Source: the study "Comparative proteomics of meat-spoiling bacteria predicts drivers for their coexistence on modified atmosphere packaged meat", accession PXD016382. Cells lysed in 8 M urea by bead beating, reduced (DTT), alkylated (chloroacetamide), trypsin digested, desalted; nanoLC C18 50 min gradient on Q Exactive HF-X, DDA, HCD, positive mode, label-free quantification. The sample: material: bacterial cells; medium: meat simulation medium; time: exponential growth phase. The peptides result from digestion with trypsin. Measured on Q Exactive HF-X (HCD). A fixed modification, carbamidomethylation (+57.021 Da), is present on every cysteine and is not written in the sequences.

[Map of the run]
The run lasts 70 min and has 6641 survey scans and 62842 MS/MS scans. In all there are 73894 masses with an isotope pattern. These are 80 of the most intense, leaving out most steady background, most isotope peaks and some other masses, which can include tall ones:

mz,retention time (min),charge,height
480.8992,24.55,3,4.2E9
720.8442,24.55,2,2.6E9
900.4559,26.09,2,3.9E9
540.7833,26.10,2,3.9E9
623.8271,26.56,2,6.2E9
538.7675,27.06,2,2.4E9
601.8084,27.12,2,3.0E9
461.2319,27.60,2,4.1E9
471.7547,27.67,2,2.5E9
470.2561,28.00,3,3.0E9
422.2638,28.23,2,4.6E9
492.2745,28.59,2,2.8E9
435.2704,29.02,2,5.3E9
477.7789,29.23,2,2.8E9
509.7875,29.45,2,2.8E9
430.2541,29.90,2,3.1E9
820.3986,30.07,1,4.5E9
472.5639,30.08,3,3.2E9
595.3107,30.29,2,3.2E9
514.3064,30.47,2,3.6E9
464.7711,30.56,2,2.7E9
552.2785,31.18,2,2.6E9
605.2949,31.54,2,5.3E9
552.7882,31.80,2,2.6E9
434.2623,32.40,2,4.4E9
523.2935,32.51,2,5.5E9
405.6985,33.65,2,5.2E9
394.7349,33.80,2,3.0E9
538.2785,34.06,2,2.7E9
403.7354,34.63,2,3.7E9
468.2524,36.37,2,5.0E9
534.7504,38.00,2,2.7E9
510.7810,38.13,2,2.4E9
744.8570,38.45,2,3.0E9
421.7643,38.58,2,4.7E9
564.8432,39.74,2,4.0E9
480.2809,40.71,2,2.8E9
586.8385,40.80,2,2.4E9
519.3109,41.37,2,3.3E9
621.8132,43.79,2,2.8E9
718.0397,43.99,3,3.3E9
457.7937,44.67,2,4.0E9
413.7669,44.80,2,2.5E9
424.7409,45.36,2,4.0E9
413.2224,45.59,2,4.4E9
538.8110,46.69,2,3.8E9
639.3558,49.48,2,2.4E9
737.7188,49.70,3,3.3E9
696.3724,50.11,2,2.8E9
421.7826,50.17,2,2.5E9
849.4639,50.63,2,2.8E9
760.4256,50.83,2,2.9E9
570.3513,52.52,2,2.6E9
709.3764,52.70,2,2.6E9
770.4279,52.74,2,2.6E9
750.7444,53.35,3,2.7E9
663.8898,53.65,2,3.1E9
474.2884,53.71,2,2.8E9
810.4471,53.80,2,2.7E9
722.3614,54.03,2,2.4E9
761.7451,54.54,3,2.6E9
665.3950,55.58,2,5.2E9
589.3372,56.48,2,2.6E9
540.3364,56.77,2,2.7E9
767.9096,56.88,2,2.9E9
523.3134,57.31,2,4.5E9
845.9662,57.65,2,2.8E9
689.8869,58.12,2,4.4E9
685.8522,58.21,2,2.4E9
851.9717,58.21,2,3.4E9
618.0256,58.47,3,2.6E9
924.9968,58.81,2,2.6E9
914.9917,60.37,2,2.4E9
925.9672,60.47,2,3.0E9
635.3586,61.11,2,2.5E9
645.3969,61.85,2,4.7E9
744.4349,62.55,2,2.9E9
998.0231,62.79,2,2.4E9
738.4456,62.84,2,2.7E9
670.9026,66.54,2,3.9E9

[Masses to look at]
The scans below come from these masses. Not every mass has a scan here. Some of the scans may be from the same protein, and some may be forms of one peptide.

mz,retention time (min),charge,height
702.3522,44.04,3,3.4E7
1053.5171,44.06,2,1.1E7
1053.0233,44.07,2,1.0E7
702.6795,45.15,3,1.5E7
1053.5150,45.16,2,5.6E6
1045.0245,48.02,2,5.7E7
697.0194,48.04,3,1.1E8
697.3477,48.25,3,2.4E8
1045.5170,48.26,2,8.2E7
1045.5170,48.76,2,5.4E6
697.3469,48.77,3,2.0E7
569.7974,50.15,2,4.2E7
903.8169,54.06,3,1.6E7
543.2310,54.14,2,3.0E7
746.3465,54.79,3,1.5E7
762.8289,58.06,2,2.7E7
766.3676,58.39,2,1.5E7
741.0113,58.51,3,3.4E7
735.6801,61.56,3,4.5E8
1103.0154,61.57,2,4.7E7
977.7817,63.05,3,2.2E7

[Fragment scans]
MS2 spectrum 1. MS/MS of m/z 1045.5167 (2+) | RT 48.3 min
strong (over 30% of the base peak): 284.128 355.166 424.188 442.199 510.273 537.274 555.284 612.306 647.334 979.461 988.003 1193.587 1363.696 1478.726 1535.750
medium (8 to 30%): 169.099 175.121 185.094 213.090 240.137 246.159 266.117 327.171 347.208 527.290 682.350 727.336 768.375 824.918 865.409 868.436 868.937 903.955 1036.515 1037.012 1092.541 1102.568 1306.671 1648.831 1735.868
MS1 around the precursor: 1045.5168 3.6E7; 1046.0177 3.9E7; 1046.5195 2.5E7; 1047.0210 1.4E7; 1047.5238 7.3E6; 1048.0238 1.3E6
Assignments: y1 (175.12) | y2 (246.16) | y3 (347.21) | y4 (510.27) | y5 (647.33) | y7 (865.41) | y8 (979.46) | y9 (1092.54) | y10 (1193.59) | y11 (1306.67) | y12 (1363.70) | y12(2+) (682.35) | y13 (1478.73) | y14 (1535.75) | y14(2+) (768.38) | y15 (1648.83) | y15(2+) (824.92) | y16 (1735.87) | y16(2+) (868.44) | y17(2+) (903.96) | y19(2+) (988.00) | b2 (213.09) | b3 (284.13) | b4 (355.17) | b5 (442.20) | b6 (555.28) | b7 (612.31) | b8 (727.34) | b3-18 (266.12) | b5-18 (424.19) | b6-18 (537.27) | a2 (185.09) | a4 (327.17) | a6 (527.29) | precursor-18(2+) (1036.52) | precursor-17(2+) (1037.01) | PA internal (169.10) | PAA internal (240.14) | y16(2+) isotope (868.94)
Candidates:
1. DPAASLGN[+0.9840]GLTINSMHYTAR - secure, 99%

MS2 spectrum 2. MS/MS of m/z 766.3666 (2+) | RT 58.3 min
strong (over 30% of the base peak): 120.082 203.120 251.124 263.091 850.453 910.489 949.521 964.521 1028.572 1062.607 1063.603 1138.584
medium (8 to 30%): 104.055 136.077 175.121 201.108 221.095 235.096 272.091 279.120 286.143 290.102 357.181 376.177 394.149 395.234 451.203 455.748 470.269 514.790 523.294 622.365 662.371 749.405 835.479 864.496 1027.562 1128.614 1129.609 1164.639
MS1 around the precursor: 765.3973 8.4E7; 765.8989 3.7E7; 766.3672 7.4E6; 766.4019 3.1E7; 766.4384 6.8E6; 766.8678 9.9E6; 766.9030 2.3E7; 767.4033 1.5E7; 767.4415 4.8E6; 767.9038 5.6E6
Assignments: y1 (175.12) | y7 (910.49) | y7(2+) (455.75) | y9 (1138.58) | b2 (279.12) | b3 (394.15) | a2 (251.12) | imm(M) (104.06) | imm(F) (120.08) | imm(Y) (136.08)
Candidates:
1. FMDPMPNLYFTR - uncertain, 60%

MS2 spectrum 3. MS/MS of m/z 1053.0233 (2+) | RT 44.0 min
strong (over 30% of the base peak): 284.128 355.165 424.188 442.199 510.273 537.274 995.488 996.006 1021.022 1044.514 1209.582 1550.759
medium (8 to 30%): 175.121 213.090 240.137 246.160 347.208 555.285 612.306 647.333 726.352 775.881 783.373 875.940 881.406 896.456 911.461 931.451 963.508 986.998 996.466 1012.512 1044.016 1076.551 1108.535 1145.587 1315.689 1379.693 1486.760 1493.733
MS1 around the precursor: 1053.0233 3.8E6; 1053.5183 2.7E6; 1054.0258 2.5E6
Relative to scan 1, this peptide measures about 15.01 Da heavier. Recurring here: scan 1's b5, b6, b7, y1, y2, y3, y4 and y5. Shifted by that mass, divided by the ion's charge: scan 1's y13 to 1493.73, y14 to 1550.76, y14(2+) to 775.88, y16(2+) to 875.94, y17(2+) to 911.46.
Assignments: y1 (175.12) | y2 (246.16) | y3 (347.21) | y4 (510.27) | y5 (647.33) | y7 (881.41) | y9 (1108.54) | y10 (1209.58) | y12 (1379.69) | y13 (1493.73) | y14 (1550.76) | y14(2+) (775.88) | y16(2+) (875.94) | y17(2+) (911.46) | b2 (213.09) | b3 (284.13) | b4 (355.17) | b5 (442.20) | b6 (555.29) | b7 (612.31) | b8 (726.35) | b9 (783.37) | b10 (896.46) | y8-64 (931.45) | y10-64 (1145.59) | y12-64 (1315.69) | y14-64 (1486.76) | y19-17(2+) (987.00) | b5-18 (424.19) | b6-18 (537.27) | precursor-64(2+) (1021.02) | precursor-18(2+) (1044.02) | precursor-17(2+) (1044.51) | PAA internal (240.14)
Candidates:
1. DPAASLGNGLTINSM[+15.9949]HYTAR - secure, 99%

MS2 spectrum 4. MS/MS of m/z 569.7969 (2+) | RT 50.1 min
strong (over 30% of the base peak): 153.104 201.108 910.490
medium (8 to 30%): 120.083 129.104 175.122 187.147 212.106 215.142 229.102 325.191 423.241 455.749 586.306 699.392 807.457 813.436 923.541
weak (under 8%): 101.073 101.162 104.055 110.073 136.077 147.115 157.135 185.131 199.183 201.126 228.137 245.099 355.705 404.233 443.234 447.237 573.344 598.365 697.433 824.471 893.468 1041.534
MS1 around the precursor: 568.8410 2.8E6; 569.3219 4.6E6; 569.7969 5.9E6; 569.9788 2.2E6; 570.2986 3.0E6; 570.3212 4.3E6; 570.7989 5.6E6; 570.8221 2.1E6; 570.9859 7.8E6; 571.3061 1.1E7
Assignments: y1 (175.12) | y3 (423.24) | y4 (586.31) | y5 (699.39) | y6 (813.44) | y7 (910.49) | y7(2+) (455.75) | y8 (1041.53) | b2 (229.10) | y7-17 (893.47) | y7-17(2+) (447.24) | a2 (201.11) | PN internal (212.11) | NL internal (228.14) | PNL internal (325.19) | imm(M) (104.06) | imm(F) (120.08) | imm(Y) (136.08)
Candidates:
1. PMPNLYFTR - secure, 99%

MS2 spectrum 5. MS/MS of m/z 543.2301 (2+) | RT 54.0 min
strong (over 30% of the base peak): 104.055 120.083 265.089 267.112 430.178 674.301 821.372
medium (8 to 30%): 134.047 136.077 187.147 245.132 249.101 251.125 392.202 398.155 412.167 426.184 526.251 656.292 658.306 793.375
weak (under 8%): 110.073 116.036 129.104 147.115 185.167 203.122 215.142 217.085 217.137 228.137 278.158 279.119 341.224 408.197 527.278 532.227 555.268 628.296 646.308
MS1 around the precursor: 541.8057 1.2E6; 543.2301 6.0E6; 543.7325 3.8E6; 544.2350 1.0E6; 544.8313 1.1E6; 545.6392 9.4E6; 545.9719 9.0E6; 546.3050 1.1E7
Assignments: y1 (134.05) | y2 (265.09) | b2 (267.11) | b3 (430.18) | b5 (674.30) | b6 (821.37) | y1-18 (116.04) | b2-18 (249.10) | b3-18 (412.17) | b5-18 (656.29) | a5 (646.31) | a6 (793.38) | PF-28 internal (217.14) | PF internal (245.13) | FM-28 internal (251.13) | FM internal (279.12) | PFF internal (392.20) | YPF internal (408.20) | YPFF internal (555.27) | imm(M) (104.06) | imm(H) (110.07) | imm(F) (120.08) | imm(Y) (136.08)
Candidates:
1. EHYPFFMD - secure, 98%

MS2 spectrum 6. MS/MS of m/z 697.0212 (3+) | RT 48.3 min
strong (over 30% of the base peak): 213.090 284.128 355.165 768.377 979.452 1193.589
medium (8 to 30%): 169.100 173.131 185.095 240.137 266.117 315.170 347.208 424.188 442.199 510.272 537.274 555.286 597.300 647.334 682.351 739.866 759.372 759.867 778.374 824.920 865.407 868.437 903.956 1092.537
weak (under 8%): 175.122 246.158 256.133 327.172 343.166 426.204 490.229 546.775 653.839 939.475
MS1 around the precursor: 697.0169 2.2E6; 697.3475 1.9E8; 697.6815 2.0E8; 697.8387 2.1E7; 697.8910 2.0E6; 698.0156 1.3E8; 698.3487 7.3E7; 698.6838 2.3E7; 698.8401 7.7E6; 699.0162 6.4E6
Against scan 1, the neutral mass is about 0.98 Da lighter. The peaks in common include scan 1's y3, y4, y5, y7, y8, y9, y10 and y12(2+).
Assignments: y1 (175.12) | y2 (246.16) | y3 (347.21) | y4 (510.27) | y5 (647.33) | y6 (778.37) | y7 (865.41) | y8 (979.45) | y8(2+) (490.23) | y9 (1092.54) | y9(2+) (546.78) | y10 (1193.59) | y10(2+) (597.30) | y11(2+) (653.84) | y12(2+) (682.35) | b2 (213.09) | b3 (284.13) | b4 (355.17) | b5 (442.20) | b6 (555.29) | y14-17(2+) (759.37) | b3-18 (266.12) | b5-18 (424.19) | b6-18 (537.27) | a2 (185.10) | a3 (256.13) | a4 (327.17) | PA internal (169.10) | PAA internal (240.14) | INS internal (315.17) | y14-17(2+) isotope (759.87)
Candidates:
1. DPAASLGNGLTINSMHYTAR - secure, 99%

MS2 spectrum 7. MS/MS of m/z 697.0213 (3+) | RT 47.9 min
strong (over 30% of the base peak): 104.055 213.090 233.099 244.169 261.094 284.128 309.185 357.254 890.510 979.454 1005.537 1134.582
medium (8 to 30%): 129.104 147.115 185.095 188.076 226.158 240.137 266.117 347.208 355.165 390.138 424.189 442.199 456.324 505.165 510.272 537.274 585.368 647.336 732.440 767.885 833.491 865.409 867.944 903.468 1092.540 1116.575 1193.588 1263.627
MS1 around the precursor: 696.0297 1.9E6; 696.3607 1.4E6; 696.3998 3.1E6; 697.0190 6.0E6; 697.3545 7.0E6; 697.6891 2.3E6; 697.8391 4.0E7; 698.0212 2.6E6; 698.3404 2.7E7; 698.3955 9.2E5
The same precursor as scan 6 and at about the same time. Shared peaks include scan 6's b5, y3, y4, y5, y7, y8, y9 and y10.
Assignments: y3 (347.21) | y4 (510.27) | y5 (647.34) | y7 (865.41) | y8 (979.45) | y9 (1092.54) | y10 (1193.59) | y14(2+) (767.89) | y16(2+) (867.94) | y17(2+) (903.47) | b2 (213.09) | b3 (284.13) | b4 (355.17) | b5 (442.20) | b3-18 (266.12) | b5-18 (424.19) | b6-18 (537.27) | a2 (185.10) | PAA internal (240.14) | imm(M) (104.06)
Candidates:
1. DPAASLGNGLTINSMHYTAR - secure, 99%
Probably mixed in: MEEDGTFEVLPK (2+, m/z 697.84): y1 (147.12) | y2 (244.17) | b2 (261.09) | y3 (357.25) | b3 (390.14) | y4 (456.32) | b4 (505.17) | y5 (585.37) | y6 (732.44) | y7 (833.49) | y8 (890.51) | y9 (1005.54) | y10 (1134.58) | y11 (1263.63)

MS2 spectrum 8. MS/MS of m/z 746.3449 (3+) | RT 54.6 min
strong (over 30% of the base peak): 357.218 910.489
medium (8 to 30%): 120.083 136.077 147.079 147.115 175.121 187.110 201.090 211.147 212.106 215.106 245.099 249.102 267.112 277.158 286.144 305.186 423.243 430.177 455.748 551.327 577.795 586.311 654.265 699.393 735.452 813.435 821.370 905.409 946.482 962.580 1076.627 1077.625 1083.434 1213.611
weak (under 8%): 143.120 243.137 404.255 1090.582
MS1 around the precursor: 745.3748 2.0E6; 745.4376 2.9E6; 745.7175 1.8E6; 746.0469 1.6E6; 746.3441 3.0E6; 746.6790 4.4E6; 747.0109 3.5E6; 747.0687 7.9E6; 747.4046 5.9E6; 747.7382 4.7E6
Relative to scan 4, this peptide measures about 1098.43 Da heavier. Shared peaks include that scan's y1, y3, y4, y5, y6, y7 and y7(2+).
Assignments: y1 (175.12) | y3 (423.24) | y4 (586.31) | y5 (699.39) | y6 (813.44) | y7 (910.49) | y7(2+) (455.75) | y9(2+) (577.80) | b2 (267.11) | b3 (430.18) | b6 (821.37) | b8 (1083.43) | y9-64 (1090.58) | b2-18 (249.10) | PN internal (212.11) | PM[+15.9949] internal (245.10) | LY internal (277.16) | PFFM[+15.9949]D internal (654.27) | imm(F) (120.08) | imm(Y) (136.08)
Candidates:
1. EHYPFFM[+15.9949]DPM[+15.9949]PNLYFTR - secure, 99%
Probably mixed in: DVAENGGIALFVGTK (2+, m/z 745.91): y1 (147.12) | b2 (215.11) | b3 (286.14) | y3 (305.19) | y4 (404.26) | y5 (551.33) | y7 (735.45) | y10 (962.58) | y11 (1076.63)

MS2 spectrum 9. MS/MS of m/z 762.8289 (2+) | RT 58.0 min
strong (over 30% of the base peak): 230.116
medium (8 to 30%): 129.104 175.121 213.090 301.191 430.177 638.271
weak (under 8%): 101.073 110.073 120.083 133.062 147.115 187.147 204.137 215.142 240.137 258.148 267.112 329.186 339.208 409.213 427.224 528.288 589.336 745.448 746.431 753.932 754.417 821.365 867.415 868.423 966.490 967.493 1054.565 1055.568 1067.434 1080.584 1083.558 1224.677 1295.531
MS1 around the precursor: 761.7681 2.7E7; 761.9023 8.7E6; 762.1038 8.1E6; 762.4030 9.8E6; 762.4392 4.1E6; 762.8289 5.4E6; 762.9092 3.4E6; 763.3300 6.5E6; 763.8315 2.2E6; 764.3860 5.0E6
Against scan 5, this peptide measures about 439.20 Da heavier. Recurring here: scan 5's b2, b3 and b6.
Assignments: y1 (133.06) | y2 (230.12) | b2 (267.11) | b3 (430.18) | b6 (821.37) | b8 (1067.43) | b10 (1295.53) | y2-17 (213.09) | PFFMD internal (638.27) | imm(H) (110.07) | imm(F) (120.08)
Candidates:
1. EHYPFFMDPMPN - secure, 99%

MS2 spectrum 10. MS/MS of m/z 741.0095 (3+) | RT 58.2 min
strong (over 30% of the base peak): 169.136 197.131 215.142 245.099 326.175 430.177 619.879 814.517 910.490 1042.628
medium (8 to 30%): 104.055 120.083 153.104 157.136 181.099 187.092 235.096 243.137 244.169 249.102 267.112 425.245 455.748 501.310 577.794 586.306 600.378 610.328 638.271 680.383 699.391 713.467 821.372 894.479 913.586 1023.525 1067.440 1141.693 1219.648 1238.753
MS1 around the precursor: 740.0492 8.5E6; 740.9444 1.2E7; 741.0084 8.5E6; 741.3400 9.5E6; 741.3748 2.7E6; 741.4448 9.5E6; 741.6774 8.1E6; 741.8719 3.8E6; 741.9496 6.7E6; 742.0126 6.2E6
Relative to scan 8, this peptide measures about 16.01 Da lighter. Shared peaks include that scan's b2, b3, b6, y4, y5, y7, y7(2+) and y9(2+). Moved by the same mass: scan 8's b8 to 1067.44.
Assignments: y4 (586.31) | y5 (699.39) | y7 (910.49) | y7(2+) (455.75) | y9(2+) (577.79) | b2 (267.11) | b3 (430.18) | b6 (821.37) | b8 (1067.44) | b2-18 (249.10) | PFFMD internal (638.27) | imm(M) (104.06) | imm(F) (120.08)
Candidates:
1. EHYPFFMDPM[+15.9949]PNLYFTR - probable, 90%

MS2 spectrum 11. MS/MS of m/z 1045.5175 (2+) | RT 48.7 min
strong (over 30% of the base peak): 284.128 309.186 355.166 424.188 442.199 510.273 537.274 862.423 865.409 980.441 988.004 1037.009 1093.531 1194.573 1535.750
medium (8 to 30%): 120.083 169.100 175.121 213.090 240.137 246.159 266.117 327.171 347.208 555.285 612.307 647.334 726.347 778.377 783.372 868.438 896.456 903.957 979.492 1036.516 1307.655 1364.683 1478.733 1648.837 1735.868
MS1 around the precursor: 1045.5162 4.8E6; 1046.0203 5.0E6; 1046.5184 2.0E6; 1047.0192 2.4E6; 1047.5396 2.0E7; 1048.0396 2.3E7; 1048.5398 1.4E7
The same precursor as scan 1 and at about the same time. A modification may sit on another residue here, which would move the fragments between the two sites. The peaks in common include that scan's y7, y13, y14, y15, y16, y16(2+), y17(2+) and y19(2+).
Assignments: y1 (175.12) | y2 (246.16) | y3 (347.21) | y4 (510.27) | y5 (647.33) | y6 (778.38) | y7 (865.41) | y8 (980.44) | y9 (1093.53) | y10 (1194.57) | y11 (1307.66) | y12 (1364.68) | y13 (1478.73) | y14 (1535.75) | y15 (1648.84) | y16 (1735.87) | y16(2+) (868.44) | y17(2+) (903.96) | y19(2+) (988.00) | b2 (213.09) | b3 (284.13) | b4 (355.17) | b5 (442.20) | b6 (555.29) | b7 (612.31) | b8 (726.35) | b9 (783.37) | b10 (896.46) | b3-18 (266.12) | b5-18 (424.19) | b6-18 (537.27) | b11-18 (979.49) | a4 (327.17) | precursor-18(2+) (1036.52) | precursor-17(2+) (1037.01) | PA internal (169.10) | PAA internal (240.14)
Candidates:
1. DPAASLGNGLTIN[+0.9840]SMHYTAR - secure, 99%

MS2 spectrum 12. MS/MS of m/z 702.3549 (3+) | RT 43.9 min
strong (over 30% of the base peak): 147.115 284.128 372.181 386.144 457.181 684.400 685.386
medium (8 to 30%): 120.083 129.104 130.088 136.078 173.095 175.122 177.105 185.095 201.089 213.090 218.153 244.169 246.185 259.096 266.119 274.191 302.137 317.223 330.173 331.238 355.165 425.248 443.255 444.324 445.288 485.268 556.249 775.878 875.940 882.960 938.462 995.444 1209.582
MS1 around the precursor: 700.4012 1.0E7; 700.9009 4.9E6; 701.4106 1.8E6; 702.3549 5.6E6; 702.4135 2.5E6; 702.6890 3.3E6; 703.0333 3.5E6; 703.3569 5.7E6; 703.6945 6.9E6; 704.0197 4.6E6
The same neutral mass as scan 3, in a different charge state and at about the same time. Shared peaks include that scan's b2, b3, b4, y1, y10, y14(2+) and y16(2+).
Assignments: y1 (175.12) | y8 (995.44) | y10 (1209.58) | y14(2+) (775.88) | y16(2+) (875.94) | b2 (213.09) | b3 (284.13) | b4 (355.17) | y18-17(2+) (938.46) | b3-18 (266.12) | a2 (185.10) | imm(Y) (136.08)
Candidates:
1. DPAASLGNGLTINSM[+15.9949]HYTAR - probable, 90%

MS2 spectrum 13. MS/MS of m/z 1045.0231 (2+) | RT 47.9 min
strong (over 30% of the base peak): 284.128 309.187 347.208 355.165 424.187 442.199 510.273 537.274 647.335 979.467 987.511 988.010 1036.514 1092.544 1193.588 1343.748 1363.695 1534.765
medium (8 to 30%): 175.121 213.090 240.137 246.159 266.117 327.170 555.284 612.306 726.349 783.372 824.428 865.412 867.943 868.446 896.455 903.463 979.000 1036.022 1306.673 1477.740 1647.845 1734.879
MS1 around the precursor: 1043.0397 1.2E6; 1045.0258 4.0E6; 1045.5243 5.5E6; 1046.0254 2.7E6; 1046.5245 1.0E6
Same neutral mass as scan 6, at another charge and at about the same time. The peaks in common include scan 6's y1, y2, y3, y4, y5, y7, y9 and y10.
Assignments: y1 (175.12) | y2 (246.16) | y3 (347.21) | y4 (510.27) | y5 (647.34) | y7 (865.41) | y9 (1092.54) | y10 (1193.59) | y11 (1306.67) | y12 (1363.70) | y13 (1477.74) | y14 (1534.77) | y15 (1647.85) | y15(2+) (824.43) | y16 (1734.88) | y16(2+) (867.94) | y17(2+) (903.46) | y19(2+) (987.51) | b2 (213.09) | b3 (284.13) | b4 (355.17) | b5 (442.20) | b6 (555.28) | b7 (612.31) | b8 (726.35) | b9 (783.37) | b10 (896.46) | y19-17(2+) (979.00) | b3-18 (266.12) | b5-18 (424.19) | b6-18 (537.27) | a4 (327.17) | precursor-18(2+) (1036.02) | precursor-17(2+) (1036.51) | PAA internal (240.14) | y16(2+) isotope (868.45) | y19(2+) isotope (988.01)
Candidates:
1. DPAASLGNGLTINSMHYTAR - secure, 99%

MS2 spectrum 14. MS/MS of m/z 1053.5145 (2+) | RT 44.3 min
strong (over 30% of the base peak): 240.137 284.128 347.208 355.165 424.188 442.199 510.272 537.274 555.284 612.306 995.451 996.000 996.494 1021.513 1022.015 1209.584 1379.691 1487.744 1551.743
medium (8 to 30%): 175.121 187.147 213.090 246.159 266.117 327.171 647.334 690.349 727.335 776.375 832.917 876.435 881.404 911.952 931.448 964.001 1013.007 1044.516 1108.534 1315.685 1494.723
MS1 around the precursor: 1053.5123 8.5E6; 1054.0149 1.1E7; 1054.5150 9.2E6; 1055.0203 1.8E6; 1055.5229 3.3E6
Relative to scan 12, the neutral mass is about 0.97 Da heavier. Shared peaks include that scan's b2, b3, b4, y1, y8 and y10. Moved by the same mass, divided by the ion's charge: scan 12's y14(2+) to 776.38, y16(2+) to 876.44.
Assignments: y1 (175.12) | y2 (246.16) | y3 (347.21) | y4 (510.27) | y5 (647.33) | y7 (881.40) | y8 (995.45) | y9 (1108.53) | y10 (1209.58) | y12 (1379.69) | y12(2+) (690.35) | y13 (1494.72) | y14 (1551.74) | y14(2+) (776.38) | y15(2+) (832.92) | y16(2+) (876.44) | y17(2+) (911.95) | y19(2+) (996.00) | b2 (213.09) | b3 (284.13) | b4 (355.17) | b5 (442.20) | b6 (555.28) | b7 (612.31) | b8 (727.34) | y8-64 (931.45) | y12-64 (1315.69) | y14-64 (1487.74) | y19-64(2+) (964.00) | b3-18 (266.12) | b5-18 (424.19) | b6-18 (537.27) | a4 (327.17) | precursor-64(2+) (1021.51) | precursor-18(2+) (1044.52) | PAA internal (240.14) | y19(2+) isotope (996.49) | precursor-64(2+) isotope (1022.02)
Candidates:
1. DPAASLGN[+0.9840]GLTINSM[+15.9949]HYTAR - secure, 99%

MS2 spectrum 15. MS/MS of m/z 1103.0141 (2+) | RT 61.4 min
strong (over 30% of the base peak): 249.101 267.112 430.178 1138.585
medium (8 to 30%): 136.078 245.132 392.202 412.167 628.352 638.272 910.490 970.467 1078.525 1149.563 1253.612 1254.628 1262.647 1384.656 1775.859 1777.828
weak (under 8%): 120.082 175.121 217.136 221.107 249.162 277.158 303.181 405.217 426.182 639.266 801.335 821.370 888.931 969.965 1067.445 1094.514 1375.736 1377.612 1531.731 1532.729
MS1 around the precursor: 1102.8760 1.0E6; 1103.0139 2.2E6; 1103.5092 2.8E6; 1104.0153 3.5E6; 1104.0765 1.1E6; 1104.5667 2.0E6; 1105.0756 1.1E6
Compared with scan 10, this peptide measures about 15.99 Da lighter. The peaks in common include scan 10's b2, b3, b6, b8 and y7.
Assignments: y1 (175.12) | y7 (910.49) | y9 (1138.59) | y10 (1253.61) | y11 (1384.66) | y12 (1531.73) | y14 (1775.86) | y15(2+) (969.97) | b2 (267.11) | b3 (430.18) | b6 (821.37) | b8 (1067.45) | b2-18 (249.10) | b3-18 (412.17) | b10-18(2+) (639.27) | PF-28 internal (217.14) | PF internal (245.13) | LY-28 internal (249.16) | LY internal (277.16) | PFF internal (392.20) | PFFMD internal (638.27) | imm(F) (120.08) | imm(Y) (136.08) | y15(2+) isotope (970.47) | y12 isotope (1532.73)
Candidates:
1. EHYPFFMDPMPNLYFTR - secure, 99%
Probably mixed in: YGIAVYYIIASSEASSNLQR (2+, m/z 1103.08): y2 (303.18) | b4 (405.22) | y10 (1078.53) | y11 (1149.56) | y12 (1262.65) | y13 (1375.74)

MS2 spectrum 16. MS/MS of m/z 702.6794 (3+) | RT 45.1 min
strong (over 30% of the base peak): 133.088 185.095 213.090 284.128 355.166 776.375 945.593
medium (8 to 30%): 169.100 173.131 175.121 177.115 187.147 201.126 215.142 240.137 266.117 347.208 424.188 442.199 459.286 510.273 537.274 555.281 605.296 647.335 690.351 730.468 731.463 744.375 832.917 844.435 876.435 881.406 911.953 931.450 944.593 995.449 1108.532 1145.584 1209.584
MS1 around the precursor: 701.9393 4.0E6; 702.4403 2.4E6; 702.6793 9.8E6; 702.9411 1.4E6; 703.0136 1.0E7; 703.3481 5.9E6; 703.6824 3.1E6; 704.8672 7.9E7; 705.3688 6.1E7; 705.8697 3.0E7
Same neutral mass as scan 14, in a different charge state. Recurring here: that scan's y8, y9, y10, y12(2+), y14(2+), y15(2+), y16(2+) and y17(2+).
Assignments: y1 (175.12) | y3 (347.21) | y4 (510.27) | y5 (647.34) | y7 (881.41) | y8 (995.45) | y9 (1108.53) | y10 (1209.58) | y10(2+) (605.30) | y12(2+) (690.35) | y14(2+) (776.38) | y15(2+) (832.92) | y16(2+) (876.44) | y17(2+) (911.95) | b2 (213.09) | b3 (284.13) | b4 (355.17) | b5 (442.20) | b6 (555.28) | y8-64 (931.45) | y10-64 (1145.58) | y14-64(2+) (744.38) | y16-64(2+) (844.44) | b3-18 (266.12) | b5-18 (424.19) | b6-18 (537.27) | a2 (185.10) | PA internal (169.10) | SL-28 internal (173.13) | LT-28 internal (187.15) | SL internal (201.13) | LT internal (215.14) | PAA internal (240.14)
Candidates:
1. DPAASLGN[+0.9840]GLTINSM[+15.9949]HYTAR - probable, 95%

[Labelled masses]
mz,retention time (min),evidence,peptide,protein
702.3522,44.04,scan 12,DPAASLGNGLTINSM[+15.9949]HYTAR,arcA
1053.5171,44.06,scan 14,DPAASLGN[+0.9840]GLTINSM[+15.9949]HYTAR,arcA
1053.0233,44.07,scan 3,DPAASLGNGLTINSM[+15.9949]HYTAR,arcA
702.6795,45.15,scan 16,DPAASLGN[+0.9840]GLTINSM[+15.9949]HYTAR,arcA
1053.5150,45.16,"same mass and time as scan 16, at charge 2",DPAASLGN[+0.9840]GLTINSM[+15.9949]HYTAR,arcA
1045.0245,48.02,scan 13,DPAASLGNGLTINSMHYTAR,arcA
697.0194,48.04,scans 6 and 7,DPAASLGNGLTINSMHYTAR,arcA
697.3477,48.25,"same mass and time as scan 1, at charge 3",DPAASLGN[+0.9840]GLTINSMHYTAR,arcA
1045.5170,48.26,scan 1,DPAASLGN[+0.9840]GLTINSMHYTAR,arcA
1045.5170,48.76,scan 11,DPAASLGNGLTIN[+0.9840]SMHYTAR,arcA
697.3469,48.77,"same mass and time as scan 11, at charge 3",DPAASLGNGLTIN[+0.9840]SMHYTAR,arcA
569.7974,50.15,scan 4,PMPNLYFTR,arcA
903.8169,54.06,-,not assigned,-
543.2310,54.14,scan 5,EHYPFFMD,arcA
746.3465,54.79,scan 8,EHYPFFM[+15.9949]DPM[+15.9949]PNLYFTR,arcA
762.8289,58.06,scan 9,EHYPFFMDPMPN,arcA
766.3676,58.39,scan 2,FMDPMPNLYFTR (uncertain),"arcA, if the peptide is right"
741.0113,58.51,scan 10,EHYPFFMDPM[+15.9949]PNLYFTR,arcA
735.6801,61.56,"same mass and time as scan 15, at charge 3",EHYPFFMDPMPNLYFTR,arcA
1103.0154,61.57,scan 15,EHYPFFMDPMPNLYFTR,arcA
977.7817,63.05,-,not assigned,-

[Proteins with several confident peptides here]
- Scans 1, 3, 4, 5, 6, 7, 8, 9, 10, 11, 12, 13, 14, 15 and 16: 5 peptides of Arginine deiminase (arcA, A0AAW9JM70). These scans cover residues 144-180 of its 412 residues. Scan 2 may belong here too.